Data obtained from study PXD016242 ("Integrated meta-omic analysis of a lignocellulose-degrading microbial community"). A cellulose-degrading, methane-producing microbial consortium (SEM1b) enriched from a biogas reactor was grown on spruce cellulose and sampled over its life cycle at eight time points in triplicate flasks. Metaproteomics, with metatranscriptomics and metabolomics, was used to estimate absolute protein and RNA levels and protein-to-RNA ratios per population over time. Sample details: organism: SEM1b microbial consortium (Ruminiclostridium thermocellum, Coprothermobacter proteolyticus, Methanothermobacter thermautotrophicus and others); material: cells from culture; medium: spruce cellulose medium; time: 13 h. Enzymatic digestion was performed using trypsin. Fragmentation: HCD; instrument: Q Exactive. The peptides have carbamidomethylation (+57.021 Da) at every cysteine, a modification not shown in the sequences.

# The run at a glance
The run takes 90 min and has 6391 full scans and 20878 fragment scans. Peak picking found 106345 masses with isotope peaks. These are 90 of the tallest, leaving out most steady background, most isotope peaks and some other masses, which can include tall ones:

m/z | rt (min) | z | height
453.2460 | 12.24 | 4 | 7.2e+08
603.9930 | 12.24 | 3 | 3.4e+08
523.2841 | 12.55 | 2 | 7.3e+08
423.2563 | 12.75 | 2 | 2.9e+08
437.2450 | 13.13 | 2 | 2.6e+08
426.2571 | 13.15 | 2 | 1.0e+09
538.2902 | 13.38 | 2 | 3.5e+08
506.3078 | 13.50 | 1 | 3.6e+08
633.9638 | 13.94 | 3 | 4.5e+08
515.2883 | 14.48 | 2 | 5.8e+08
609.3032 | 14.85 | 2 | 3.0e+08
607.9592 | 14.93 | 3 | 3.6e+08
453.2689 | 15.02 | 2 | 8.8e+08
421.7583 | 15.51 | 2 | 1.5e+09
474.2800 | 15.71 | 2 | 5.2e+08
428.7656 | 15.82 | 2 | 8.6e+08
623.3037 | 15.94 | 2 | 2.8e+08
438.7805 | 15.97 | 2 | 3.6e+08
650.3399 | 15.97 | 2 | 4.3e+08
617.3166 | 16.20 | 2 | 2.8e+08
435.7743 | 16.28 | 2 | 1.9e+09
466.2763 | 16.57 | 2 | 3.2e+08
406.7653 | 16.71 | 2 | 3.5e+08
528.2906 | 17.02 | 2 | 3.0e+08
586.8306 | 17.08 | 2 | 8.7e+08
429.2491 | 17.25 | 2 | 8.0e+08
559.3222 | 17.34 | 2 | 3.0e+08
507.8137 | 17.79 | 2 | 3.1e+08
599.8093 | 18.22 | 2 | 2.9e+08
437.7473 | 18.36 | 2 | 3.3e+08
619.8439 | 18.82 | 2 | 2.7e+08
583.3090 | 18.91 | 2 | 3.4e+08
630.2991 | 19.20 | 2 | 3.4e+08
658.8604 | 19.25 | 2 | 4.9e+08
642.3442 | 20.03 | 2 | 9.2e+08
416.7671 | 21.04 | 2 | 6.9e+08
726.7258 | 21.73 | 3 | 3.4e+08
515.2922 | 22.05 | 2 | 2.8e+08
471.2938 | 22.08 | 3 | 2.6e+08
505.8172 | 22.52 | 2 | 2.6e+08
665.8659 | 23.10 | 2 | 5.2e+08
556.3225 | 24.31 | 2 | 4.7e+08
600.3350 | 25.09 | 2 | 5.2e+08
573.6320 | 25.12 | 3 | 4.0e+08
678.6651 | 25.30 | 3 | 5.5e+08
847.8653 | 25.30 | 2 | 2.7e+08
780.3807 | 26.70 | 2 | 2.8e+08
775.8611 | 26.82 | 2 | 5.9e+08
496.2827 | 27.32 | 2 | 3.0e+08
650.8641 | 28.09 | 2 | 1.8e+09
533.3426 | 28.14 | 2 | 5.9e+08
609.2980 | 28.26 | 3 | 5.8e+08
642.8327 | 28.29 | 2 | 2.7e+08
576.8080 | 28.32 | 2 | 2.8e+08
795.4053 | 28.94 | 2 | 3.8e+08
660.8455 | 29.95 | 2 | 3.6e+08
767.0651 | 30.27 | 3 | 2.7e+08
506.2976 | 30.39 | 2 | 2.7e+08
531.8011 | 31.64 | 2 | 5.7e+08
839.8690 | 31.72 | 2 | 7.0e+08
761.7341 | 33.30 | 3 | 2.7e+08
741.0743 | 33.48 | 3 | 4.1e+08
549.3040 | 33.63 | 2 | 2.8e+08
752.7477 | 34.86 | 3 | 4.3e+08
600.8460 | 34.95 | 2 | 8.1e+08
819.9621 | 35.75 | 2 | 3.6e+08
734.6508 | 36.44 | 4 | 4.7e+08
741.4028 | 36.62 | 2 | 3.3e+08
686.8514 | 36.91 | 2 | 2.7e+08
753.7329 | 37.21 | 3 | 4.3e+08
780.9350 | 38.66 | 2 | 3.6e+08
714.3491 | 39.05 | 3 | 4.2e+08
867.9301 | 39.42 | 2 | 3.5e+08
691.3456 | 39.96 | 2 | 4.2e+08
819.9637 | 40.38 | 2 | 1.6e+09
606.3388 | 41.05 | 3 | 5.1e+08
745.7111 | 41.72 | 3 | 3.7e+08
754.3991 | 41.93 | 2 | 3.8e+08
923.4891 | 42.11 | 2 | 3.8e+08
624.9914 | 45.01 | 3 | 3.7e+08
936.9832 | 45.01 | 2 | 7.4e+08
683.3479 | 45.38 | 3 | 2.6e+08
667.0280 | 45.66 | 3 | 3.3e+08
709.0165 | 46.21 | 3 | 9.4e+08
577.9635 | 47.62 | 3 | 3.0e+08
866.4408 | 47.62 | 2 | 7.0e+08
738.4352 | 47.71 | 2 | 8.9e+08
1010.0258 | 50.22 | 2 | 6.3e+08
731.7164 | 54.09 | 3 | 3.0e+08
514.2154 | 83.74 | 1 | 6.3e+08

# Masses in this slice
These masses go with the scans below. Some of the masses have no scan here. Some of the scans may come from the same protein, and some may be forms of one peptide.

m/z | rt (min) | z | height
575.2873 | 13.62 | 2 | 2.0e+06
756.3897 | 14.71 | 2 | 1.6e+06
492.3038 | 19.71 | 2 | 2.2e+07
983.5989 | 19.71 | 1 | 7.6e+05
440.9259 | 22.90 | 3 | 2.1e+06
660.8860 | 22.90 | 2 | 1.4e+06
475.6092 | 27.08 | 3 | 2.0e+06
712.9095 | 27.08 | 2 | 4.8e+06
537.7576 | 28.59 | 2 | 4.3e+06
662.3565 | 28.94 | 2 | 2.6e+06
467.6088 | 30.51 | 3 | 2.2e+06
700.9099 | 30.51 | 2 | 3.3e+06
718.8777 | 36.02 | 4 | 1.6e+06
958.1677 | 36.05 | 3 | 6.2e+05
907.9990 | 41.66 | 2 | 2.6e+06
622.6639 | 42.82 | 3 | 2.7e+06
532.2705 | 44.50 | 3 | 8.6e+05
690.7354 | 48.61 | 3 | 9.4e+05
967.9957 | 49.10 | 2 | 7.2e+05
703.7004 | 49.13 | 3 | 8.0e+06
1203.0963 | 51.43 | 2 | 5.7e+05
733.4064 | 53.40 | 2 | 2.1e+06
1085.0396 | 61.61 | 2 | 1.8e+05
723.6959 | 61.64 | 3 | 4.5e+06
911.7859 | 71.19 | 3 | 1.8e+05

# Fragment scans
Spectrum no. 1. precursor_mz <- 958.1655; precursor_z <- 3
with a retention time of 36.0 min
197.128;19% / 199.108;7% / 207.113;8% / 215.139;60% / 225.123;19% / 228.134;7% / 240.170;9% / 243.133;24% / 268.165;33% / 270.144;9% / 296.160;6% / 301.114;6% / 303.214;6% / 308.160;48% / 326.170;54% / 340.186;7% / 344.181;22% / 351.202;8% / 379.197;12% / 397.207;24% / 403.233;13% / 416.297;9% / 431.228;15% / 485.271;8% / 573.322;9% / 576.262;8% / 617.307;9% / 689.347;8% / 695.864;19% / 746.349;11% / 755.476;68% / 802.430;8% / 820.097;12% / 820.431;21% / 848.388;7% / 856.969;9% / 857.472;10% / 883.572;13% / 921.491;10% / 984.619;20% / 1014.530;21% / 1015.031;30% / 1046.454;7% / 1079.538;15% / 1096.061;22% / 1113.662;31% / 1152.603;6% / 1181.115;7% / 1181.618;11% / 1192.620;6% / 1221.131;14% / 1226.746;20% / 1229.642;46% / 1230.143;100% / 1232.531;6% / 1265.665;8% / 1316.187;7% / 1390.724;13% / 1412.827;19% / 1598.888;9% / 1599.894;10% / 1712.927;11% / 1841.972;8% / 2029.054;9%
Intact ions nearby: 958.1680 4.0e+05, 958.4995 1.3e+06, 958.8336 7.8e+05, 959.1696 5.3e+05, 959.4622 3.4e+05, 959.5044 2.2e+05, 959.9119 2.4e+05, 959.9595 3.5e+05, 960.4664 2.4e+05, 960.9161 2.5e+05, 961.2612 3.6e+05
Fragment annotation: [(303.214, "y2"), (416.297, "y3"), (755.476, "y6"), (883.572, "y7"), (984.619, "y8"), (1113.662, "y9"), (1226.746, "y10"), (1412.827, "y11"), (1598.888, "y13"), (1712.927, "y14"), (856.969, "y14++"), (1841.972, "y15"), (921.491, "y15++"), (1014.530, "y16++"), (1096.061, "y17++"), (1152.603, "y18++"), (1181.115, "y19++"), (1229.642, "y20++"), (243.133, "b2"), (344.181, "b3"), (1221.131, "y20-NH3++"), (225.123, "b2-H2O"), (326.170, "b3-H2O"), (397.207, "b4-H2O"), (215.139, "a2"), (268.165, "int PGL"), (270.144, "int TAP"), (301.114, "int ENG"), (340.186, "int PLE"), (431.228, "int PGLY"), (617.307, "int PGLYW"), (746.349, "int PGLYWE"), (857.472, "y14++ 13C"), (1015.031, "y16++ 13C"), (1181.618, "y19++ 13C"), (1230.143, "y20++ 13C"), (1599.894, "y13 13C")]
Peptide candidates:
- EITAPGLYWENGEWIETKPLEIKR - 99%
Source protein: Saccharopine dehydrogenase (Cst_c17970, L7VPQ1, Thermoclostridium stercorarium)

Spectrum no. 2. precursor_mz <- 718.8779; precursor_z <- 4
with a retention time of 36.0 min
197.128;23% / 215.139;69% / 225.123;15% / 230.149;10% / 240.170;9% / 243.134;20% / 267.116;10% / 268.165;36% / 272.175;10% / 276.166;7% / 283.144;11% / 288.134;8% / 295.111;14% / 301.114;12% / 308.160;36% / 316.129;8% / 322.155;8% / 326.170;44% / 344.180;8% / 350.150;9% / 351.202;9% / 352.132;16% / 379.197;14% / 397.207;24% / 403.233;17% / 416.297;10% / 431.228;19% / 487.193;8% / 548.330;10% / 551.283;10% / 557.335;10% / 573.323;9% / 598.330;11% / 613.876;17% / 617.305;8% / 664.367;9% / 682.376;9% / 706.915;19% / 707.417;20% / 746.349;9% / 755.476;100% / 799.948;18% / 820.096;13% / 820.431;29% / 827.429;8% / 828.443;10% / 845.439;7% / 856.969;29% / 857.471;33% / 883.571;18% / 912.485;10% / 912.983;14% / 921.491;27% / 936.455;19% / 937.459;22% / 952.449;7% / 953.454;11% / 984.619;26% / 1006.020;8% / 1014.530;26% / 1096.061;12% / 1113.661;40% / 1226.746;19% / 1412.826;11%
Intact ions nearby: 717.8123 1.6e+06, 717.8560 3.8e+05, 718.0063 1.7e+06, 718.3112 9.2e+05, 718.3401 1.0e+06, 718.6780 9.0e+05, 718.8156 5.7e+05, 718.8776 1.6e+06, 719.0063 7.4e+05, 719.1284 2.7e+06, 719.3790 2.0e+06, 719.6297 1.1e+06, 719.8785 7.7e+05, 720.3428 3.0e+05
Same neutral mass as scan 1, at another charge and at about the same time. The peaks in common include scan 1's y8, y9, y10, y11, y14++, y15++, y16++ and y17++.
Fragment annotation: [(416.297, "y3"), (755.476, "y6"), (883.571, "y7"), (984.619, "y8"), (1113.661, "y9"), (557.335, "y9++"), (1226.746, "y10"), (613.876, "y10++"), (1412.826, "y11"), (706.915, "y11++"), (799.948, "y13++"), (856.969, "y14++"), (921.491, "y15++"), (1014.530, "y16++"), (1096.061, "y17++"), (820.096, "y20+++"), (243.134, "b2"), (344.180, "b3"), (682.376, "b7"), (845.439, "b8"), (548.330, "y9-H2O++"), (912.485, "y15-H2O++"), (912.983, "y15-NH3++"), (1006.020, "y16-NH3++"), (225.123, "b2-H2O"), (326.170, "b3-H2O"), (397.207, "b4-H2O"), (551.283, "b6-H2O"), (664.367, "b7-H2O"), (827.429, "b8-H2O"), (215.139, "a2"), (230.149, "int TK"), (268.165, "int PGL"), (288.134, "int WE-CO"), (301.114, "int ENG"), (316.129, "int WE"), (322.155, "int YW-CO"), (350.150, "int YW"), (431.228, "int PGLY"), (487.193, "int WENG"), (617.305, "int PGLYW"), (746.349, "int PGLYWE"), (707.417, "y11++ 13C"), (820.431, "y20+++ 13C"), (857.471, "y14++ 13C")]
Peptide candidates:
- EITAPGLYWENGEWIETKPLEIKR - 99%
Source protein: Saccharopine dehydrogenase (Cst_c17970, L7VPQ1, Thermoclostridium stercorarium)

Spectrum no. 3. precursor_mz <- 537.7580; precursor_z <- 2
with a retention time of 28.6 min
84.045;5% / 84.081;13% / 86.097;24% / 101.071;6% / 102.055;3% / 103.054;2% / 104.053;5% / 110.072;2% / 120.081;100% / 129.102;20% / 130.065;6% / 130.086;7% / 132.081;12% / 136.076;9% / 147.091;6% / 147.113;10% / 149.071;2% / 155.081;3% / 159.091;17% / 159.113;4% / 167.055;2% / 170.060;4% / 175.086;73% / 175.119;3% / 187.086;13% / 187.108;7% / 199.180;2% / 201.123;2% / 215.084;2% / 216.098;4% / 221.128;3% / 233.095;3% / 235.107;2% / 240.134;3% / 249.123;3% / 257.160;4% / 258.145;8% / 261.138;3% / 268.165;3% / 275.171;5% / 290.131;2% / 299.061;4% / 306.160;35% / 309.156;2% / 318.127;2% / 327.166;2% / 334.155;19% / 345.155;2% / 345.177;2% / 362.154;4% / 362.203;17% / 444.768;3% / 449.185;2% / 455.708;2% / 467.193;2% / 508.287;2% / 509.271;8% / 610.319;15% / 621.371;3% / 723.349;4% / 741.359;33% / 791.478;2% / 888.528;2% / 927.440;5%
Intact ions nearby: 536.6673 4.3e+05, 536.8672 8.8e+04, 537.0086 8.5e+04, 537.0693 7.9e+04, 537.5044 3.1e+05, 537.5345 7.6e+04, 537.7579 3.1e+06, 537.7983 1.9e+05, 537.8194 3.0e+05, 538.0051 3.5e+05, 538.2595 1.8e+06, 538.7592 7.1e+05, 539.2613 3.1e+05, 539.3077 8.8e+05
Fragment annotation: [(147.113, "y1"), (275.171, "y2"), (362.203, "y3"), (509.271, "y4"), (610.319, "y5"), (741.359, "y6"), (927.440, "y7"), (334.155, "b2"), (129.102, "y1-H2O"), (130.086, "y1-NH3"), (257.160, "y2-H2O"), (258.145, "y2-NH3"), (345.177, "y3-NH3"), (723.349, "y6-H2O"), (455.708, "y7-NH3++"), (306.160, "a2"), (215.084, "int MT-H2O"), (216.098, "int SQ"), (221.128, "int TF-CO"), (233.095, "int MT"), (235.107, "int FS"), (249.123, "int TF"), (290.131, "int WM-CO"), (318.127, "int WM"), (467.193, "int MTFS"), (84.045, "imm. Q-NH3"), (84.081, "imm. K-NH3"), (101.071, "imm. Q"), (104.053, "imm. M"), (120.081, "imm. F"), (159.091, "imm. W")]
Peptide candidates:
- FWMTFSQK - 99%
Source protein: Saccharopine dehydrogenase (Cst_c17970, L7VPQ1, Thermoclostridium stercorarium)
Probable second peptide in the scan: SVPGIIYGLR (2+), giving y1 175.119, b2 187.108, y4 508.287, y5 621.371, y7 791.478, y8 888.528

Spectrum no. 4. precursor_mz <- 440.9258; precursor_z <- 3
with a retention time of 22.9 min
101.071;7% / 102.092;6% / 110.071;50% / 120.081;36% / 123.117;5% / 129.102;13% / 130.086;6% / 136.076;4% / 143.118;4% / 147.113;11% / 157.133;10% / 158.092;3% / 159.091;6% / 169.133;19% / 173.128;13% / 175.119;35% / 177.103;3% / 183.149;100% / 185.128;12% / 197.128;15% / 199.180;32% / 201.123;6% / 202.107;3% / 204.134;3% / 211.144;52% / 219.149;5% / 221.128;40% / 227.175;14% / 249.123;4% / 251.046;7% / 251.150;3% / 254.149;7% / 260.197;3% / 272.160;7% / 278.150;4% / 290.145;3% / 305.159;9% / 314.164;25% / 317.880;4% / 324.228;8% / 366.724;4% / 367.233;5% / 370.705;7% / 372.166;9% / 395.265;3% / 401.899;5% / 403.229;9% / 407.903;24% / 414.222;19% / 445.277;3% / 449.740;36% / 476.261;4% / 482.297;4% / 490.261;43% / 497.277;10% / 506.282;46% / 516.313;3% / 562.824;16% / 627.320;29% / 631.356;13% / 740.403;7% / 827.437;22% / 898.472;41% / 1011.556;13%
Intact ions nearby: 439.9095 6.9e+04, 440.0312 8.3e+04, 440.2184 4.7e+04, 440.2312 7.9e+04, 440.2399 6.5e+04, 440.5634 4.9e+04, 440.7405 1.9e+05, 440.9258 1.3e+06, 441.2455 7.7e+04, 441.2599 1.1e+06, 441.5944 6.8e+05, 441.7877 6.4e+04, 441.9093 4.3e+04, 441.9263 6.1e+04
Fragment annotation: [(175.119, "y1"), (290.145, "y2"), (403.229, "y3"), (490.261, "y4"), (627.320, "y5"), (314.164, "y5++"), (740.403, "y6"), (370.705, "y6++"), (827.437, "y7"), (414.222, "y7++"), (898.472, "y8"), (449.740, "y8++"), (1011.556, "y9"), (506.282, "y9++"), (562.824, "y10++"), (407.903, "y11+++"), (197.128, "b2"), (516.313, "b10++"), (158.092, "y1-NH3"), (305.159, "y5-H2O++"), (497.277, "y9-H2O++"), (169.133, "a2"), (157.133, "int IA-CO"), (173.128, "int SL-CO"), (183.149, "int PI-CO"), (185.128, "int IA"), (199.180, "int II-CO"), (201.123, "int SL"), (211.144, "int PI"), (227.175, "int II"), (251.150, "int LH"), (254.149, "int IAS-H2O"), (272.160, "int IAS"), (324.228, "int PII"), (395.265, "int PIIA"), (482.297, "int PIIAS"), (110.071, "imm. H")]
Peptide candidates:
- VPIIASLHSLDR - 99%
Source protein: ATP-dependent Clp protease ATP-binding subunit ClpX (clpX, L7VRN4, Thermoclostridium stercorarium)

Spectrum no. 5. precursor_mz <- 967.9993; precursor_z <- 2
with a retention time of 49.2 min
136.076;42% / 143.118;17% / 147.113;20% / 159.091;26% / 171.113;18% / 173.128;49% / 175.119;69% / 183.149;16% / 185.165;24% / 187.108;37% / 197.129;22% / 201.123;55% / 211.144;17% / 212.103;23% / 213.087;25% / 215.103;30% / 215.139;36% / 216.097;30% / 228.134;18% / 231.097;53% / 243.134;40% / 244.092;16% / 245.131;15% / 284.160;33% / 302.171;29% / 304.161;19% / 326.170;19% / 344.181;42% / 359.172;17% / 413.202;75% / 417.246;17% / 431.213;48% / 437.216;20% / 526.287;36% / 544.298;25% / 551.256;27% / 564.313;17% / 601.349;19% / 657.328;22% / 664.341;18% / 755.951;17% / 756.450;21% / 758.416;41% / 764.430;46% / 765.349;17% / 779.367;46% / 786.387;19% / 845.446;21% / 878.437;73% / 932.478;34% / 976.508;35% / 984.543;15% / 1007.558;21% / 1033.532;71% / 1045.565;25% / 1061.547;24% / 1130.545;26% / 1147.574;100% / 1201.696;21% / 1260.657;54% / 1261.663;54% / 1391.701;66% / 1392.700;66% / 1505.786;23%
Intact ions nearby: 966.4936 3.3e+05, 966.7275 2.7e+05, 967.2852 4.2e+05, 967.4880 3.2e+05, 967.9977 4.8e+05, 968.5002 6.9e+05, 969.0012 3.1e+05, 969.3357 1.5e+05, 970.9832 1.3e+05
Fragment annotation: [(175.119, "y1"), (304.161, "y2"), (417.246, "y3"), (564.313, "y4"), (764.430, "y6"), (976.508, "y8"), (1033.532, "y9"), (1147.574, "y10"), (1260.657, "y11"), (1391.701, "y12"), (201.123, "b2"), (302.171, "b3"), (431.213, "b4"), (544.298, "b5"), (1130.545, "y10-NH3"), (284.160, "b3-H2O"), (413.202, "b4-H2O"), (526.287, "b5-H2O"), (657.328, "b6-H2O"), (173.128, "a2"), (197.129, "int IT-H2O"), (213.087, "int PD"), (215.139, "int IT"), (228.134, "int IN"), (231.097, "int TE"), (243.134, "int EI"), (245.131, "int IM"), (326.170, "int ITE-H2O"), (344.181, "int ITE"), (359.172, "int MIN"), (1261.663, "y11 13C"), (1392.700, "y12 13C")]
Peptide candidates:
- SITEIMINGPDSIFIER - 99%
Source protein: Type II secretion system protein E (Cthe_1339, A3DF42, Acetivibrio thermocellus)

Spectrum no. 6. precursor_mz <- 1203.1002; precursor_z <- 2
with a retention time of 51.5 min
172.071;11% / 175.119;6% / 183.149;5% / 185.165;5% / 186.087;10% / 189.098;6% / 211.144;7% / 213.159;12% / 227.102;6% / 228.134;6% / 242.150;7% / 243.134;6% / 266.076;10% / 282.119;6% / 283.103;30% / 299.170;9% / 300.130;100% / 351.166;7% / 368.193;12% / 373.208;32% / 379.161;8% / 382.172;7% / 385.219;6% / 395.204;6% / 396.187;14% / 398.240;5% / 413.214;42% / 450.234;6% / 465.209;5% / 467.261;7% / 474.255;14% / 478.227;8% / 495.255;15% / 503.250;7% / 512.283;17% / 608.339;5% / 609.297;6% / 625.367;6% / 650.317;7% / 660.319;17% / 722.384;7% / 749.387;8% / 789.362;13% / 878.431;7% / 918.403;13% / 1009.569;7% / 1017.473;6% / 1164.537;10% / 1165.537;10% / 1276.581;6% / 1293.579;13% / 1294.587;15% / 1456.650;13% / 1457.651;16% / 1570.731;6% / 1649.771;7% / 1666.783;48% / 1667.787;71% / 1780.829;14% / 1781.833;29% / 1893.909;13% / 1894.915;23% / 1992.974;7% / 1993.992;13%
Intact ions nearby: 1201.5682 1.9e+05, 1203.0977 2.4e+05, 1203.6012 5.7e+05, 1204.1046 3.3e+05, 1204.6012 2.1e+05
Fragment annotation: [(373.208, "y3"), (474.255, "y4"), (660.319, "y6"), (789.362, "y7"), (918.403, "y8"), (1017.473, "y9"), (1164.537, "y10"), (1293.579, "y11"), (1456.650, "y12"), (1666.783, "y14"), (1780.829, "y15"), (1893.909, "y16"), (1992.974, "y17"), (172.071, "b2"), (300.130, "b3"), (413.214, "b4"), (512.283, "b5"), (625.367, "b6"), (282.119, "b3-H2O"), (283.103, "b3-NH3"), (395.204, "b4-H2O"), (396.187, "b4-NH3"), (495.255, "b5-NH3"), (608.339, "b6-NH3"), (722.384, "b7-NH3"), (385.219, "a4"), (183.149, "int PL-CO"), (185.165, "int IV-CO"), (186.087, "int GQ"), (211.144, "int PL"), (213.159, "int IV"), (227.102, "int PE"), (228.134, "int LN"), (242.150, "int QI"), (299.170, "int GQI"), (398.240, "int GQIV"), (503.250, "int PLYE"), (650.317, "int PLYEF"), (749.387, "int PLYEFV"), (1165.537, "y10 13C"), (1294.587, "y11 13C"), (1457.651, "y12 13C"), (1667.787, "y14 13C"), (1781.833, "y15 13C"), (1894.915, "y16 13C"), (1993.992, "y17 13C")]
Peptide candidates:
- NGQIVLNPLYEFVEEGETPEK - 99%
Source protein: Type II secretion system protein E (Cthe_1339, A3DF42, Acetivibrio thermocellus)

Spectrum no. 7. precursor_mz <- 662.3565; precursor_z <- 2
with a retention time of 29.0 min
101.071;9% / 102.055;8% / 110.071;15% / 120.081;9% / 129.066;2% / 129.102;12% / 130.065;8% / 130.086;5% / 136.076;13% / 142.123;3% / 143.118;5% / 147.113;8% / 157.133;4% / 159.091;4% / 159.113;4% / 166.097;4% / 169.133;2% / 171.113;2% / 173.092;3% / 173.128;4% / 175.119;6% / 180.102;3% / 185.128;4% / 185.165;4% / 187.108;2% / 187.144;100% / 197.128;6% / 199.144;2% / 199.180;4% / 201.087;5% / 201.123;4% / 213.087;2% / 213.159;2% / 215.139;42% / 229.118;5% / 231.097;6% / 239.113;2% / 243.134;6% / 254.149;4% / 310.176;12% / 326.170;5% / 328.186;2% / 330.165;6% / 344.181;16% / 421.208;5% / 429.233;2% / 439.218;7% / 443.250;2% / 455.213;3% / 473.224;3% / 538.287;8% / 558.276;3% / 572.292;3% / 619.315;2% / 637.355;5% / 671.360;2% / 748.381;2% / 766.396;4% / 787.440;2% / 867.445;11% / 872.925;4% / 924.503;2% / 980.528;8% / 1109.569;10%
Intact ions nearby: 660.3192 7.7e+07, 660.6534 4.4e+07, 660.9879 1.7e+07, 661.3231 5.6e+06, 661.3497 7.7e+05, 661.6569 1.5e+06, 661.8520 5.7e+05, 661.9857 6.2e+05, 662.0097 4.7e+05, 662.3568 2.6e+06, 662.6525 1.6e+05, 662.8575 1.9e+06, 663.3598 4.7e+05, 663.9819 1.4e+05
Fragment annotation: [(147.113, "y1"), (310.176, "y2"), (439.218, "y3"), (538.287, "y4"), (637.355, "y5"), (766.396, "y6"), (867.445, "y7"), (980.528, "y8"), (1109.569, "y9"), (215.139, "b2"), (344.181, "b3"), (129.102, "y1-H2O"), (130.086, "y1-NH3"), (421.208, "y3-H2O"), (748.381, "y6-H2O"), (197.128, "b2-H2O"), (326.170, "b3-H2O"), (187.144, "a2"), (199.144, "int VV"), (201.123, "int EV-CO"), (213.087, "int TE-H2O"), (229.118, "int EV"), (231.097, "int TE"), (243.134, "int LE"), (328.186, "int EVV"), (330.165, "int TEV"), (429.233, "int TEVV"), (443.250, "int ITEV"), (473.224, "int EITE"), (102.055, "imm. E"), (136.076, "imm. Y")]
Peptide candidates:
- TLEITEVVEYK - 99%
Source protein: Type II secretion system protein E (Cthe_1339, A3DF42, Acetivibrio thermocellus)

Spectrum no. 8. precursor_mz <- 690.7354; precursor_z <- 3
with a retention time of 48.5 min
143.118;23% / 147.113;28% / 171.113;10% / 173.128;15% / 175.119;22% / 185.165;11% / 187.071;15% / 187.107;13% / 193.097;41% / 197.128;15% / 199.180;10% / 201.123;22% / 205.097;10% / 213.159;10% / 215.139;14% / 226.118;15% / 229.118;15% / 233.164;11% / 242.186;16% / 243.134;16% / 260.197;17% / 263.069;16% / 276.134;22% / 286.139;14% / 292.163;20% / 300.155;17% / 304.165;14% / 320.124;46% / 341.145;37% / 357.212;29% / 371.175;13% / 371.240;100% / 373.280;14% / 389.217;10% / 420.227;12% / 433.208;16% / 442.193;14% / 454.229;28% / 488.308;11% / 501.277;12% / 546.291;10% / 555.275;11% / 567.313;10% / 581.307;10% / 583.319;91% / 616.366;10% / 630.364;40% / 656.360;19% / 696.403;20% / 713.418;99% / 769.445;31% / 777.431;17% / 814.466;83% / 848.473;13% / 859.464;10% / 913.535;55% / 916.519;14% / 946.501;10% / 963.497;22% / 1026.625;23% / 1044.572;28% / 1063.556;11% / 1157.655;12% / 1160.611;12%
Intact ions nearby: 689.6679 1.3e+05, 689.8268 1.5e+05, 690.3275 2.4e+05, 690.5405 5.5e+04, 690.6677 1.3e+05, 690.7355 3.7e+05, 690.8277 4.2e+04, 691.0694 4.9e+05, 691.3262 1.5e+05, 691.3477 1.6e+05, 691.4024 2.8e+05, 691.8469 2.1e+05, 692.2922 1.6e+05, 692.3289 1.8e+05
Fragment annotation: [(147.113, "y1"), (260.197, "y2"), (373.280, "y3"), (488.308, "y4"), (616.366, "y5"), (713.418, "y6"), (357.212, "y6++"), (814.466, "y7"), (913.535, "y8"), (1026.625, "y9"), (242.186, "b2"), (656.360, "b6"), (769.445, "b7"), (916.519, "b8"), (1044.572, "b9"), (1157.655, "b10"), (286.139, "int EVG"), (300.155, "int GEL"), (341.145, "int PQD"), (389.217, "int LFQ"), (442.193, "int TPQD"), (454.229, "int PQDL"), (567.313, "int PQDLL")]
Peptide candidates:
- LKEVGELFQLVTPQDLLK - 99%
Source protein: ATP-dependent Clp protease ATP-binding subunit ClpX (clpX, L7VRN4, Thermoclostridium stercorarium)

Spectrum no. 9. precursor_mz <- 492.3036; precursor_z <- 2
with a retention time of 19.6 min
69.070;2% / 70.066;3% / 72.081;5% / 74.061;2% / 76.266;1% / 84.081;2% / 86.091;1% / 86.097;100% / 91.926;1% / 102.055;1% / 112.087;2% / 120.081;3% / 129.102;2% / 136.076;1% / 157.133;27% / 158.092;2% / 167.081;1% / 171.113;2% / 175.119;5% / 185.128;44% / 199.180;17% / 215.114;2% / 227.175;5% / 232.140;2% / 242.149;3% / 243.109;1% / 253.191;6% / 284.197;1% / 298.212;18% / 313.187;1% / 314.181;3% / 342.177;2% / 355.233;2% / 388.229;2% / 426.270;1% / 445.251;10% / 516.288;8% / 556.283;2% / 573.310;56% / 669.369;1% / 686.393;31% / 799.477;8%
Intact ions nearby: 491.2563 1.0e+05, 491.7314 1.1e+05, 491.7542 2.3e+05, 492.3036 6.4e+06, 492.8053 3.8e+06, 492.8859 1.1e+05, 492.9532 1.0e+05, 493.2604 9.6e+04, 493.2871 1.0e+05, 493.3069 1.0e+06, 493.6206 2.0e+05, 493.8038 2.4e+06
Fragment annotation: [(175.119, "y1"), (232.140, "y2"), (388.229, "y4"), (445.251, "y5"), (516.288, "y6"), (573.310, "y7"), (686.393, "y8"), (799.477, "y9"), (185.128, "b2"), (298.212, "b3"), (158.092, "y1-NH3"), (215.114, "y2-NH3"), (314.181, "y3-NH3"), (556.283, "y7-NH3"), (669.369, "y8-NH3"), (157.133, "a2"), (171.113, "int IG"), (199.180, "int LI-CO"), (227.175, "int LI"), (242.149, "int IGA"), (243.109, "int GAGG"), (284.197, "int IIG"), (355.233, "int IIGA"), (72.081, "imm. V"), (86.097, "imm. L/I"), (112.087, "imm. R-NH3")]
Peptide candidates:
- ALIIGAGGVGR - 99%
Source protein: Saccharopine dehydrogenase (Cst_c17970, L7VPQ1, Thermoclostridium stercorarium)

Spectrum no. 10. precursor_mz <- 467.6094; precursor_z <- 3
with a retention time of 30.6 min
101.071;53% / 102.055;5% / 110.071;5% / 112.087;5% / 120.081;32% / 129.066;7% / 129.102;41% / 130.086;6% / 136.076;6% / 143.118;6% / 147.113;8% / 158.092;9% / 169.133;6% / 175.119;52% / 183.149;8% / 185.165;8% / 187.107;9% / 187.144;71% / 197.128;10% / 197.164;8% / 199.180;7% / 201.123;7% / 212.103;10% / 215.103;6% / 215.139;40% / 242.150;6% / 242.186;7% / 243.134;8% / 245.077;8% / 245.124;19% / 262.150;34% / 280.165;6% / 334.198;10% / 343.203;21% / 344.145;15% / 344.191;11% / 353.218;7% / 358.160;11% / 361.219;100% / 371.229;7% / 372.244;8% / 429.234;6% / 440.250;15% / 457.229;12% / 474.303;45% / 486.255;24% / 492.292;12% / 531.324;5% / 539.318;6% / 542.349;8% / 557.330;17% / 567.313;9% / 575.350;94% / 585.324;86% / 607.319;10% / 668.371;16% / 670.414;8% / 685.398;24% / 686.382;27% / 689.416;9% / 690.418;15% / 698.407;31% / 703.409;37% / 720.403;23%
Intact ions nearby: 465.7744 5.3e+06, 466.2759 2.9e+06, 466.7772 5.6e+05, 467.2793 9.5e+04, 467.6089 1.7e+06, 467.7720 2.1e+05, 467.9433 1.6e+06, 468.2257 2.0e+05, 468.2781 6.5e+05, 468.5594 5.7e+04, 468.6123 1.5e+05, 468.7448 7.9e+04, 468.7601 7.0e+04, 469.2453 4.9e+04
Fragment annotation: [(175.119, "y1"), (262.150, "y2"), (361.219, "y3"), (474.303, "y4"), (575.350, "y5"), (703.409, "y6"), (242.186, "b2"), (371.229, "b3"), (486.255, "b4"), (585.324, "b5"), (698.407, "b6"), (158.092, "y1-NH3"), (245.124, "y2-NH3"), (344.191, "y3-NH3"), (685.398, "y6-H2O"), (686.382, "y6-NH3"), (353.218, "b3-H2O"), (567.313, "b5-H2O"), (557.330, "a5"), (670.414, "a6"), (187.107, "int VS"), (187.144, "int TI-CO"), (197.128, "int TI-H2O"), (215.103, "int DV"), (215.139, "int TI"), (242.150, "int IQ"), (243.134, "int LE"), (245.077, "int ED"), (344.145, "int EDV"), (358.160, "int LED"), (457.229, "int LEDV"), (101.071, "imm. Q"), (102.055, "imm. E"), (112.087, "imm. R-NH3")]
Peptide candidates:
- KLEDVIQTIVSR - 99%
Source protein: Type II secretion system protein E (Cthe_1339, A3DF42, Acetivibrio thermocellus)

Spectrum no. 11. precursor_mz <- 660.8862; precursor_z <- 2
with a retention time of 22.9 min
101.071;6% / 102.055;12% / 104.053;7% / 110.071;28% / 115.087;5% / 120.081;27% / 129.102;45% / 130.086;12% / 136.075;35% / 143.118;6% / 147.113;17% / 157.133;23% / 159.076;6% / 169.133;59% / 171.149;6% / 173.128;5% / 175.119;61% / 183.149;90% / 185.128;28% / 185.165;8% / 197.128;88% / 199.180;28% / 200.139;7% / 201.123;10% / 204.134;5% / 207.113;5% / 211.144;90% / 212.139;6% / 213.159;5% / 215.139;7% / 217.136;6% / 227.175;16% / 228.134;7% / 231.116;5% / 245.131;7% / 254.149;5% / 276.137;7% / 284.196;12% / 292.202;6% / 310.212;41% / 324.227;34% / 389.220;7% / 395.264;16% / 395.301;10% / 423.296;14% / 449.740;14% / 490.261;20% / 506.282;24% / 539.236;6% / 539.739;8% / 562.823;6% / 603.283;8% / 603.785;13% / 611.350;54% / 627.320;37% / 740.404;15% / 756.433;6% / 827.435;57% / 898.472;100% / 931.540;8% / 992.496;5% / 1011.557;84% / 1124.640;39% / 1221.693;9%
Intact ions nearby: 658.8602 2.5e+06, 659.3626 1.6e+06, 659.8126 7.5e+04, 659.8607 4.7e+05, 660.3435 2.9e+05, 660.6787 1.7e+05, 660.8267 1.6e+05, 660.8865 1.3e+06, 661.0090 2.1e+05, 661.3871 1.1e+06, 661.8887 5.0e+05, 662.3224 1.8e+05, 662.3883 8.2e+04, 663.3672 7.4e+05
Same neutral mass as scan 4, at another charge and at about the same time. Shared peaks include that scan's y5, y6, y7, y8, y8++, y9, y9++ and y10++.
Fragment annotation: [(175.119, "y1"), (490.261, "y4"), (627.320, "y5"), (740.404, "y6"), (827.435, "y7"), (898.472, "y8"), (449.740, "y8++"), (1011.557, "y9"), (506.282, "y9++"), (1124.640, "y10"), (562.823, "y10++"), (1221.693, "y11"), (611.350, "y11++"), (197.128, "b2"), (310.212, "b3"), (423.296, "b4"), (292.202, "b3-H2O"), (169.133, "a2"), (395.301, "a4"), (157.133, "int IA-CO"), (159.076, "int AS"), (173.128, "int SL-CO"), (183.149, "int PI-CO"), (185.128, "int IA"), (199.180, "int II-CO"), (201.123, "int SL"), (211.144, "int PI"), (227.175, "int II"), (324.227, "int PII"), (395.264, "int PIIA"), (110.071, "imm. H")]
Peptide candidates:
- VPIIASLHSLDR - 99%
Source protein: ATP-dependent Clp protease ATP-binding subunit ClpX (clpX, L7VRN4, Thermoclostridium stercorarium)

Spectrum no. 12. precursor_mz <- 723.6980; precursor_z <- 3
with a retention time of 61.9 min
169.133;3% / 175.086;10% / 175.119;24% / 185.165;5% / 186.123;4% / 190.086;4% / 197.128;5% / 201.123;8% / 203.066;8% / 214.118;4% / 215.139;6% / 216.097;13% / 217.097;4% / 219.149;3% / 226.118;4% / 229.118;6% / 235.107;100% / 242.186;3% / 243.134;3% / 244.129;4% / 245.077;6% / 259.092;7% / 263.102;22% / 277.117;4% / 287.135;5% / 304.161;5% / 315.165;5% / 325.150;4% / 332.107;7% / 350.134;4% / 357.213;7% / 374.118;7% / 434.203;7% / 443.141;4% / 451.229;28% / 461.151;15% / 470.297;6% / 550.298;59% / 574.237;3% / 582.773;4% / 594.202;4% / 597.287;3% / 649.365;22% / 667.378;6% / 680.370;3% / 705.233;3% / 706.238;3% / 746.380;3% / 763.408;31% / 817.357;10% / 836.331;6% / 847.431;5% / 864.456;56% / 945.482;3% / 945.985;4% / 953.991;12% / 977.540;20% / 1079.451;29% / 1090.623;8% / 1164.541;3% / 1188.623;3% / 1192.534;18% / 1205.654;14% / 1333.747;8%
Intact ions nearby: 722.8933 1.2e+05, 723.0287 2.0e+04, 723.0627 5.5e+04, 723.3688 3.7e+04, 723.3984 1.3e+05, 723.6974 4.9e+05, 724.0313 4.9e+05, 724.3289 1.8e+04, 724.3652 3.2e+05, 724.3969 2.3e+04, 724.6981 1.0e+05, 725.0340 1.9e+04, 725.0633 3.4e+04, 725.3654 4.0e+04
Fragment annotation: [(175.119, "y1"), (304.161, "y2"), (451.229, "y3"), (226.118, "y3++"), (550.298, "y4"), (649.365, "y5"), (763.408, "y6"), (864.456, "y7"), (977.540, "y8"), (1090.623, "y9"), (1205.654, "y10"), (1333.747, "y11"), (667.378, "y11++"), (953.991, "y16++"), (263.102, "b2"), (350.134, "b3"), (594.202, "b5"), (836.331, "b7"), (1079.451, "b9"), (1192.534, "b10"), (287.135, "y2-NH3"), (434.203, "y3-NH3"), (746.380, "y6-NH3"), (847.431, "y7-NH3"), (1188.623, "y10-NH3"), (945.482, "y16-NH3++"), (705.233, "b6-H2O"), (235.107, "a2"), (1164.541, "a10"), (186.123, "int NV-CO"), (197.128, "int IT-H2O"), (201.123, "int DI-CO"), (203.066, "int SD"), (214.118, "int NV"), (215.139, "int IT"), (216.097, "int TN"), (229.118, "int DI"), (242.186, "int IK"), (243.134, "int EI"), (244.129, "int KD"), (245.077, "int DE"), (259.092, "int EE"), (277.117, "int FE"), (315.165, "int TNV"), (332.107, "int SDE"), (357.213, "int IKD"), (374.118, "int DEE"), (461.151, "int SDEE"), (470.297, "int IKDI"), (945.985, "y16-NH3++ 13C")]
Peptide candidates:
- DFSDEEIKDIITNVVFER - 99%
Source protein: Type II secretion system protein E (Cthe_1339, A3DF42, Acetivibrio thermocellus)

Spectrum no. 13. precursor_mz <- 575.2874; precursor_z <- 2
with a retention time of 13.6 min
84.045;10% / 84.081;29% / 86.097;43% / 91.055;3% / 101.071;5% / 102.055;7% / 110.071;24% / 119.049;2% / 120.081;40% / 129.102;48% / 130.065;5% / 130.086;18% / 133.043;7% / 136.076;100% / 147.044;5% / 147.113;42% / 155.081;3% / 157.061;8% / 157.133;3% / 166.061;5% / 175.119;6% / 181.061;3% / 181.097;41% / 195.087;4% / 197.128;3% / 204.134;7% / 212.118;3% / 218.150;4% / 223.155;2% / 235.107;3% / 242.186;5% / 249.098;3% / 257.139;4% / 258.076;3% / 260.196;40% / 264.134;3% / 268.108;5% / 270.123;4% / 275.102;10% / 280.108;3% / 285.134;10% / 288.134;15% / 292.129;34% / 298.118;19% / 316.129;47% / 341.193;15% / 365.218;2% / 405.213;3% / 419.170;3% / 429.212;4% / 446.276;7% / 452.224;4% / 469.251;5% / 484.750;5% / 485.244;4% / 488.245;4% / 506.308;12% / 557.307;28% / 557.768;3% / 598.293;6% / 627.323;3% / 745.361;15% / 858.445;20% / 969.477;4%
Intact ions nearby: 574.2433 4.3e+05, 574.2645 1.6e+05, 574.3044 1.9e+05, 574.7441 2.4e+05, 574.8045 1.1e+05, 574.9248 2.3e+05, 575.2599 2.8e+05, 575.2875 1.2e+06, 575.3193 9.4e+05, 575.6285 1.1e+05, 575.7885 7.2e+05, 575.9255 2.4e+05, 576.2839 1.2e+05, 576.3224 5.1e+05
Fragment annotation: [(147.113, "y1"), (204.134, "y2"), (341.193, "y3"), (469.251, "y4"), (598.293, "y5"), (745.361, "y6"), (858.445, "y7"), (292.129, "b2"), (405.213, "b3"), (129.102, "y1-H2O"), (130.086, "y1-NH3"), (452.224, "y4-NH3"), (969.477, "y8-NH3"), (484.750, "y8-H2O++"), (485.244, "y8-NH3++"), (275.102, "b2-NH3"), (264.134, "a2"), (195.087, "int HG"), (84.045, "imm. E-H2O"), (84.081, "imm. K-NH3"), (86.097, "imm. L/I"), (101.071, "imm. Q"), (102.055, "imm. E"), (110.071, "imm. H"), (120.081, "imm. F"), (136.076, "imm. Y")]
Peptide candidates:
- YQLFEQHGK - 99%
Source protein: Glucose-1-phosphate adenylyltransferase, GlgD subunit (Cthe_3167, A3DK83, Acetivibrio thermocellus)

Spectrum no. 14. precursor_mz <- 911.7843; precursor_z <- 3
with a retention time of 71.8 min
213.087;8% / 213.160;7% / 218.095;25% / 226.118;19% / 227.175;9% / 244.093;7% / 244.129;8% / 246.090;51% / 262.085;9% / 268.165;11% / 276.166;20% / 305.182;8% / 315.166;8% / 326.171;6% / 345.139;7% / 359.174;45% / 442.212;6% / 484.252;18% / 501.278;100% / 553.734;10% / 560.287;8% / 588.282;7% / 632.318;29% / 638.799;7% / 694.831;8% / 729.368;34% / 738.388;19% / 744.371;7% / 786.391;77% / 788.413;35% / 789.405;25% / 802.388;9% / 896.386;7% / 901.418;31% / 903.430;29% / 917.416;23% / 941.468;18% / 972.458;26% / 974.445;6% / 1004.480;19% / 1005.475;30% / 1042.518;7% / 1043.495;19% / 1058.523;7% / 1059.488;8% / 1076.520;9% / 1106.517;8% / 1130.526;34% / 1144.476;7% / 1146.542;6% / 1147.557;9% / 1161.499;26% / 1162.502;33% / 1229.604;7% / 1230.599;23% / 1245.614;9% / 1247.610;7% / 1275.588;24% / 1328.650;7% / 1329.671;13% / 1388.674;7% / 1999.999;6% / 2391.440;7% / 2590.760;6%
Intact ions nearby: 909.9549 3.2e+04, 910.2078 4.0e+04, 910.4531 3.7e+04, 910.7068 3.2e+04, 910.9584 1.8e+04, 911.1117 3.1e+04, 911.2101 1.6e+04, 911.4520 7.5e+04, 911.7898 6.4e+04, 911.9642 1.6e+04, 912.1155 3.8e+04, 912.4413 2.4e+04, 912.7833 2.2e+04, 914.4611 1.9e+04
Fragment annotation: -
Peptide candidates: no reliable match

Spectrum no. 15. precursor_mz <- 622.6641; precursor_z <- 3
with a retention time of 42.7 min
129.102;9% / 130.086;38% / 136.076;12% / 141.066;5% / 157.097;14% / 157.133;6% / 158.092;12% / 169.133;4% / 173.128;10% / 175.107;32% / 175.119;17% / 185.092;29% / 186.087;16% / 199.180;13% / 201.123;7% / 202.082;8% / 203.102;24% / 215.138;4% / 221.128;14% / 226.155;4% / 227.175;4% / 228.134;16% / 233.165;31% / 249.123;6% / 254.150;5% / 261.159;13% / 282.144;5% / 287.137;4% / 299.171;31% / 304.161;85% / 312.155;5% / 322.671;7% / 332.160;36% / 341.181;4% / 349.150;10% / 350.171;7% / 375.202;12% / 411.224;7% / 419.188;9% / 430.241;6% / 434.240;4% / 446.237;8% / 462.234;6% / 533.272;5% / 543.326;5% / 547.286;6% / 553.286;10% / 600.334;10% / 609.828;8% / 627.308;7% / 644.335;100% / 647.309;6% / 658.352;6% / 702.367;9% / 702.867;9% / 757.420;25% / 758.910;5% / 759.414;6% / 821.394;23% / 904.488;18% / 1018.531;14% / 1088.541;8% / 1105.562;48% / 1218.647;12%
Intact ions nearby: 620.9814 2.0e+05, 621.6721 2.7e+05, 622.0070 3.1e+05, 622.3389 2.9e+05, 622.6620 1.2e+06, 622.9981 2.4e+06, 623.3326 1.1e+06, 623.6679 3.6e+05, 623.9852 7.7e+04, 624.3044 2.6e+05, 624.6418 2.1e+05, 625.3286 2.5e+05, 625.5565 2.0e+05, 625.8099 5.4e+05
Fragment annotation: [(175.119, "y1"), (304.161, "y2"), (419.188, "y3"), (547.286, "y4"), (644.335, "y5"), (322.671, "y5++"), (757.420, "y6"), (904.488, "y7"), (1018.531, "y8"), (1105.562, "y9"), (553.286, "y9++"), (1218.647, "y10"), (609.828, "y10++"), (702.367, "y12++"), (758.910, "y13++"), (203.102, "b2"), (350.171, "b3"), (158.092, "y1-NH3"), (287.137, "y2-NH3"), (627.308, "y5-NH3"), (1088.541, "y9-NH3"), (185.092, "b2-H2O"), (332.160, "b3-H2O"), (175.107, "a2"), (173.128, "int LS-CO"), (186.087, "int NA"), (201.123, "int LS"), (202.082, "int SN"), (221.128, "int TF-CO"), (226.155, "int PK"), (228.134, "int LN"), (233.165, "int FL-CO"), (249.123, "int TF"), (261.159, "int FL"), (299.171, "int LNA"), (341.181, "int PKD"), (349.150, "int SNF"), (375.202, "int FLN"), (446.237, "int FLNA"), (462.234, "int LSNF"), (702.867, "y12++ 13C"), (759.414, "y13++ 13C")]
Peptide candidates:
- TTFLNALSNFIPKDER - 99%
Source protein: Type II secretion system protein E (Cthe_1339, A3DF42, Acetivibrio thermocellus)

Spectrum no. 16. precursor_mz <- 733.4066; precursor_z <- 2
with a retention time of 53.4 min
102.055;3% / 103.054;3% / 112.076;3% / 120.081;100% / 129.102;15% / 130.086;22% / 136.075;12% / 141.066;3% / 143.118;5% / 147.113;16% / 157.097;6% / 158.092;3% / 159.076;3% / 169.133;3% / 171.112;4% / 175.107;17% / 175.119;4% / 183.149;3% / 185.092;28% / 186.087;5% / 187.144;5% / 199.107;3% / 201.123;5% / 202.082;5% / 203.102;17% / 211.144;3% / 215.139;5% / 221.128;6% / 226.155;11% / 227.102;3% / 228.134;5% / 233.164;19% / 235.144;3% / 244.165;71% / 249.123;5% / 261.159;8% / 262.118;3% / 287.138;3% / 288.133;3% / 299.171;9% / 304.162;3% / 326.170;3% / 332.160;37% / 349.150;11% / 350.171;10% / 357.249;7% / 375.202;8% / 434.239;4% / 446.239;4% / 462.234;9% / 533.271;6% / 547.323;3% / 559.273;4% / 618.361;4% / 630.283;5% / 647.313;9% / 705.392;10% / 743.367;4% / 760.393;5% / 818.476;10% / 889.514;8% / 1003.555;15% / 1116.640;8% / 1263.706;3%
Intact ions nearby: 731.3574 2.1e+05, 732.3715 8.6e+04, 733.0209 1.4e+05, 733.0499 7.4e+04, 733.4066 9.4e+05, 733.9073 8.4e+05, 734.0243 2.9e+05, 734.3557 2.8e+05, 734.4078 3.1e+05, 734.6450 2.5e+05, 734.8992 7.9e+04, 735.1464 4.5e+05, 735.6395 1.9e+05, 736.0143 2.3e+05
Relative to scan 15, the neutral mass is about 400.17 Da lighter. The peaks in common include that scan's b2 and b3. Moved by the same mass: that scan's y4 to 147.113 (y1 here), y5 to 244.165 (y2 here), y6 to 357.249 (y3 here), y8 to 618.361 (y5 here), y9 to 705.392 (y6 here).
Fragment annotation: [(147.113, "y1"), (244.165, "y2"), (357.249, "y3"), (618.361, "y5"), (705.392, "y6"), (818.476, "y7"), (889.514, "y8"), (1003.555, "y9"), (1116.640, "y10"), (1263.706, "y11"), (203.102, "b2"), (350.171, "b3"), (129.102, "y1-H2O"), (130.086, "y1-NH3"), (226.155, "y2-H2O"), (185.092, "b2-H2O"), (332.160, "b3-H2O"), (175.107, "a2"), (158.092, "int NA-CO"), (183.149, "int IP-CO"), (186.087, "int NA"), (201.123, "int LS"), (202.082, "int SN"), (211.144, "int IP"), (221.128, "int TF-CO"), (228.134, "int LN"), (233.164, "int FL-CO"), (249.123, "int TF"), (261.159, "int FL"), (262.118, "int NF"), (299.171, "int LNA"), (349.150, "int SNF"), (375.202, "int FLN"), (446.239, "int FLNA"), (462.234, "int LSNF"), (120.081, "imm. F")]
Peptide candidates:
- TTFLNALSNFIPK - 99%
Source protein: Type II secretion system protein E (Cthe_1339, A3DF42, Acetivibrio thermocellus)

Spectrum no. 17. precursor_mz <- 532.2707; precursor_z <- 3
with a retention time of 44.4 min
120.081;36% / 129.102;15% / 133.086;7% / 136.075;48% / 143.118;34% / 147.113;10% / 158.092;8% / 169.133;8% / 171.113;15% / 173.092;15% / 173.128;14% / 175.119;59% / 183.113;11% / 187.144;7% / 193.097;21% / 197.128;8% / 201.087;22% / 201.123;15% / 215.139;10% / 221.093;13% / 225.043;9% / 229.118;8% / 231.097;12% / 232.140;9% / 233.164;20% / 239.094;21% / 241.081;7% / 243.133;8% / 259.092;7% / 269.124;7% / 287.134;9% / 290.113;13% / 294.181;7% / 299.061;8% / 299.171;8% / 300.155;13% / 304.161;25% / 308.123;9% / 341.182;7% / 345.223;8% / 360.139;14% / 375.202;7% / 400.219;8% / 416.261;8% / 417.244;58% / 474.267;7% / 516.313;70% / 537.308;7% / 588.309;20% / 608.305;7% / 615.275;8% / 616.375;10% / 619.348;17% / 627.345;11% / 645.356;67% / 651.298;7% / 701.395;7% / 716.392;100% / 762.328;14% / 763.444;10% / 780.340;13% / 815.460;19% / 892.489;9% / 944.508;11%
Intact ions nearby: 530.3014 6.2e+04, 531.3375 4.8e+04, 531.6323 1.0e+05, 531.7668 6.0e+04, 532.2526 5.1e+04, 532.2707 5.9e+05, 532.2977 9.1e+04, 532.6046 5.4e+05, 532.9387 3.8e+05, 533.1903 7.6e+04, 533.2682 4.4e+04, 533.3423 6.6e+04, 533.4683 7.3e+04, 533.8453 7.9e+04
Fragment annotation: [(175.119, "y1"), (304.161, "y2"), (417.244, "y3"), (516.313, "y4"), (645.356, "y5"), (716.392, "y6"), (815.460, "y7"), (944.508, "y8"), (221.093, "b2"), (308.123, "b3"), (651.298, "b6"), (780.340, "b7"), (158.092, "y1-NH3"), (287.134, "y2-NH3"), (400.219, "y3-NH3"), (627.345, "y5-H2O"), (290.113, "b3-H2O"), (762.328, "b7-H2O"), (193.097, "a2"), (143.118, "int VA-CO"), (171.113, "int VA"), (173.092, "int AE-CO"), (173.128, "int SI-CO"), (183.113, "int SI-H2O"), (187.144, "int IT-CO"), (197.128, "int IT-H2O"), (201.087, "int AE"), (201.123, "int SI"), (215.139, "int IT"), (229.118, "int EV"), (231.097, "int TE"), (241.081, "int EE-H2O"), (243.133, "int LE"), (259.092, "int EE"), (300.155, "int EVA"), (360.139, "int TEE"), (136.075, "imm. Y")]
Peptide candidates:
- YGSITEEVAEVLER - 99%
Source protein: Type II secretion system protein E (Cthe_1339, A3DF42, Acetivibrio thermocellus)

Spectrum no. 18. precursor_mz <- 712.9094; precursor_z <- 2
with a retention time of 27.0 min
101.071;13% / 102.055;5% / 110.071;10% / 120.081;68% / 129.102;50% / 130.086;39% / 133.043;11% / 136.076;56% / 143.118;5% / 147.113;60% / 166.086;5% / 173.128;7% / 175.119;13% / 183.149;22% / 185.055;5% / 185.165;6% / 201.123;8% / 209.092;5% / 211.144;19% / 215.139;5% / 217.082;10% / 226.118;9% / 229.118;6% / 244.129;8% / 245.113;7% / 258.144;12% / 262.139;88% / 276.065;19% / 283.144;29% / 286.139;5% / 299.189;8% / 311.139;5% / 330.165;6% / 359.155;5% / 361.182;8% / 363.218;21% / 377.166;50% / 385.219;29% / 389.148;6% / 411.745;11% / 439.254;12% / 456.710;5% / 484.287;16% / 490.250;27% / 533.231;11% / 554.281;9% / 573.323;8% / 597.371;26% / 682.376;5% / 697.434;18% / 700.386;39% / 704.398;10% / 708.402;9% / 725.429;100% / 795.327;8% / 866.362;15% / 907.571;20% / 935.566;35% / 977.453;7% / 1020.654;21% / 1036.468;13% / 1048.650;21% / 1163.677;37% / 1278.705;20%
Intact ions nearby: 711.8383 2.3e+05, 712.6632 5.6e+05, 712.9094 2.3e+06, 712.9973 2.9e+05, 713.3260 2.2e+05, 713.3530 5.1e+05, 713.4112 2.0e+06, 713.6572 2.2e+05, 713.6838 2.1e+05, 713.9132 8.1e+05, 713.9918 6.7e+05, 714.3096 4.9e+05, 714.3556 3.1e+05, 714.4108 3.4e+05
Fragment annotation: [(147.113, "y1"), (262.139, "y2"), (377.166, "y3"), (490.250, "y4"), (700.386, "y6"), (385.219, "b3"), (484.287, "b4"), (597.371, "b5"), (725.429, "b6"), (363.218, "b6++"), (411.745, "b7++"), (935.566, "b8"), (1048.650, "b9"), (1163.677, "b10"), (1278.705, "b11"), (129.102, "y1-H2O"), (130.086, "y1-NH3"), (244.129, "y2-H2O"), (245.113, "y2-NH3"), (359.155, "y3-H2O"), (682.376, "y6-H2O"), (708.402, "b6-NH3"), (697.434, "a6"), (907.571, "a8"), (1020.654, "a9"), (704.398, "parent-NH3++"), (183.149, "int PL-CO"), (201.123, "int LD-CO"), (211.144, "int PL"), (226.118, "int QP"), (229.118, "int LD"), (439.254, "int PLID"), (554.281, "int PLIDD"), (101.071, "imm. Q")]
Peptide candidates:
- RLDVLQPLIDDK - 99%
Source protein: Type II secretion system protein E (Cthe_1339, A3DF42, Acetivibrio thermocellus)

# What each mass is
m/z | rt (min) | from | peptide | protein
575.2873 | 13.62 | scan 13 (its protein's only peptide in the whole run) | YQLFEQHGK | Glucose-1-phosphate adenylyltransferase, GlgD subunit (A3DK83) (rests on one peptide)
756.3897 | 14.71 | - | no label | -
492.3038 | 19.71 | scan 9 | ALIIGAGGVGR | Saccharopine dehydrogenase (L7VPQ1)
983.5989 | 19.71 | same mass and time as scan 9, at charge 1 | ALIIGAGGVGR | Saccharopine dehydrogenase (L7VPQ1)
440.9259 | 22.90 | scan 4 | VPIIASLHSLDR | clpX
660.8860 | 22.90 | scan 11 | VPIIASLHSLDR | clpX
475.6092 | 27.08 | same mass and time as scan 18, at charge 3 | RLDVLQPLIDDK | Type II secretion system protein E (A3DF42)
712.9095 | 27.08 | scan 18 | RLDVLQPLIDDK | Type II secretion system protein E (A3DF42)
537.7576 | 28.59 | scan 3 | FWMTFSQK | Saccharopine dehydrogenase (L7VPQ1)
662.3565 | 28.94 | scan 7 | TLEITEVVEYK | Type II secretion system protein E (A3DF42)
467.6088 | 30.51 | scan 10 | KLEDVIQTIVSR | Type II secretion system protein E (A3DF42)
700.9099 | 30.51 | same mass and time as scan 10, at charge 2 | KLEDVIQTIVSR | Type II secretion system protein E (A3DF42)
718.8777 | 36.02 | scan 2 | EITAPGLYWENGEWIETKPLEIKR | Saccharopine dehydrogenase (L7VPQ1)
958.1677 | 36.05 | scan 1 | EITAPGLYWENGEWIETKPLEIKR | Saccharopine dehydrogenase (L7VPQ1)
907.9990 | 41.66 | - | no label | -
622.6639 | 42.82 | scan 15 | TTFLNALSNFIPKDER | Type II secretion system protein E (A3DF42)
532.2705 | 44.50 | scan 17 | YGSITEEVAEVLER | Type II secretion system protein E (A3DF42)
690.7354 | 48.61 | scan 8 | LKEVGELFQLVTPQDLLK | clpX
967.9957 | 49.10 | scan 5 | SITEIMINGPDSIFIER | Type II secretion system protein E (A3DF42)
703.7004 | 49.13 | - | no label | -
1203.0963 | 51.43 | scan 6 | NGQIVLNPLYEFVEEGETPEK | Type II secretion system protein E (A3DF42)
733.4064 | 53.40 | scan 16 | TTFLNALSNFIPK | Type II secretion system protein E (A3DF42)
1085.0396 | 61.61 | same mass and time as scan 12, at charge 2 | DFSDEEIKDIITNVVFER | Type II secretion system protein E (A3DF42)
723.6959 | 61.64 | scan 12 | DFSDEEIKDIITNVVFER | Type II secretion system protein E (A3DF42)
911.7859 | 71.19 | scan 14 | no label | -

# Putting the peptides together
- Scans 1, 2, 3 and 9: 3 peptides of Saccharopine dehydrogenase (Cst_c17970, L7VPQ1, Thermoclostridium stercorarium). These scans cover residues 4-14, 190-213 and 248-255 of its 399 residues.
- Scans 4, 8 and 11: 2 peptides of ATP-dependent Clp protease ATP-binding subunit ClpX (clpX, L7VRN4, Thermoclostridium stercorarium). These scans cover residues 277-294 and 305-316 of its 433 residues.
- Scans 5, 6, 7, 10, 12, 15, 16, 17 and 18: 9 peptides of Type II secretion system protein E (Cthe_1339, A3DF42, Acetivibrio thermocellus). These scans cover residues 26-43, 67-95, 111-122, 176-189, 208-223 and 353-384 of its 412 residues.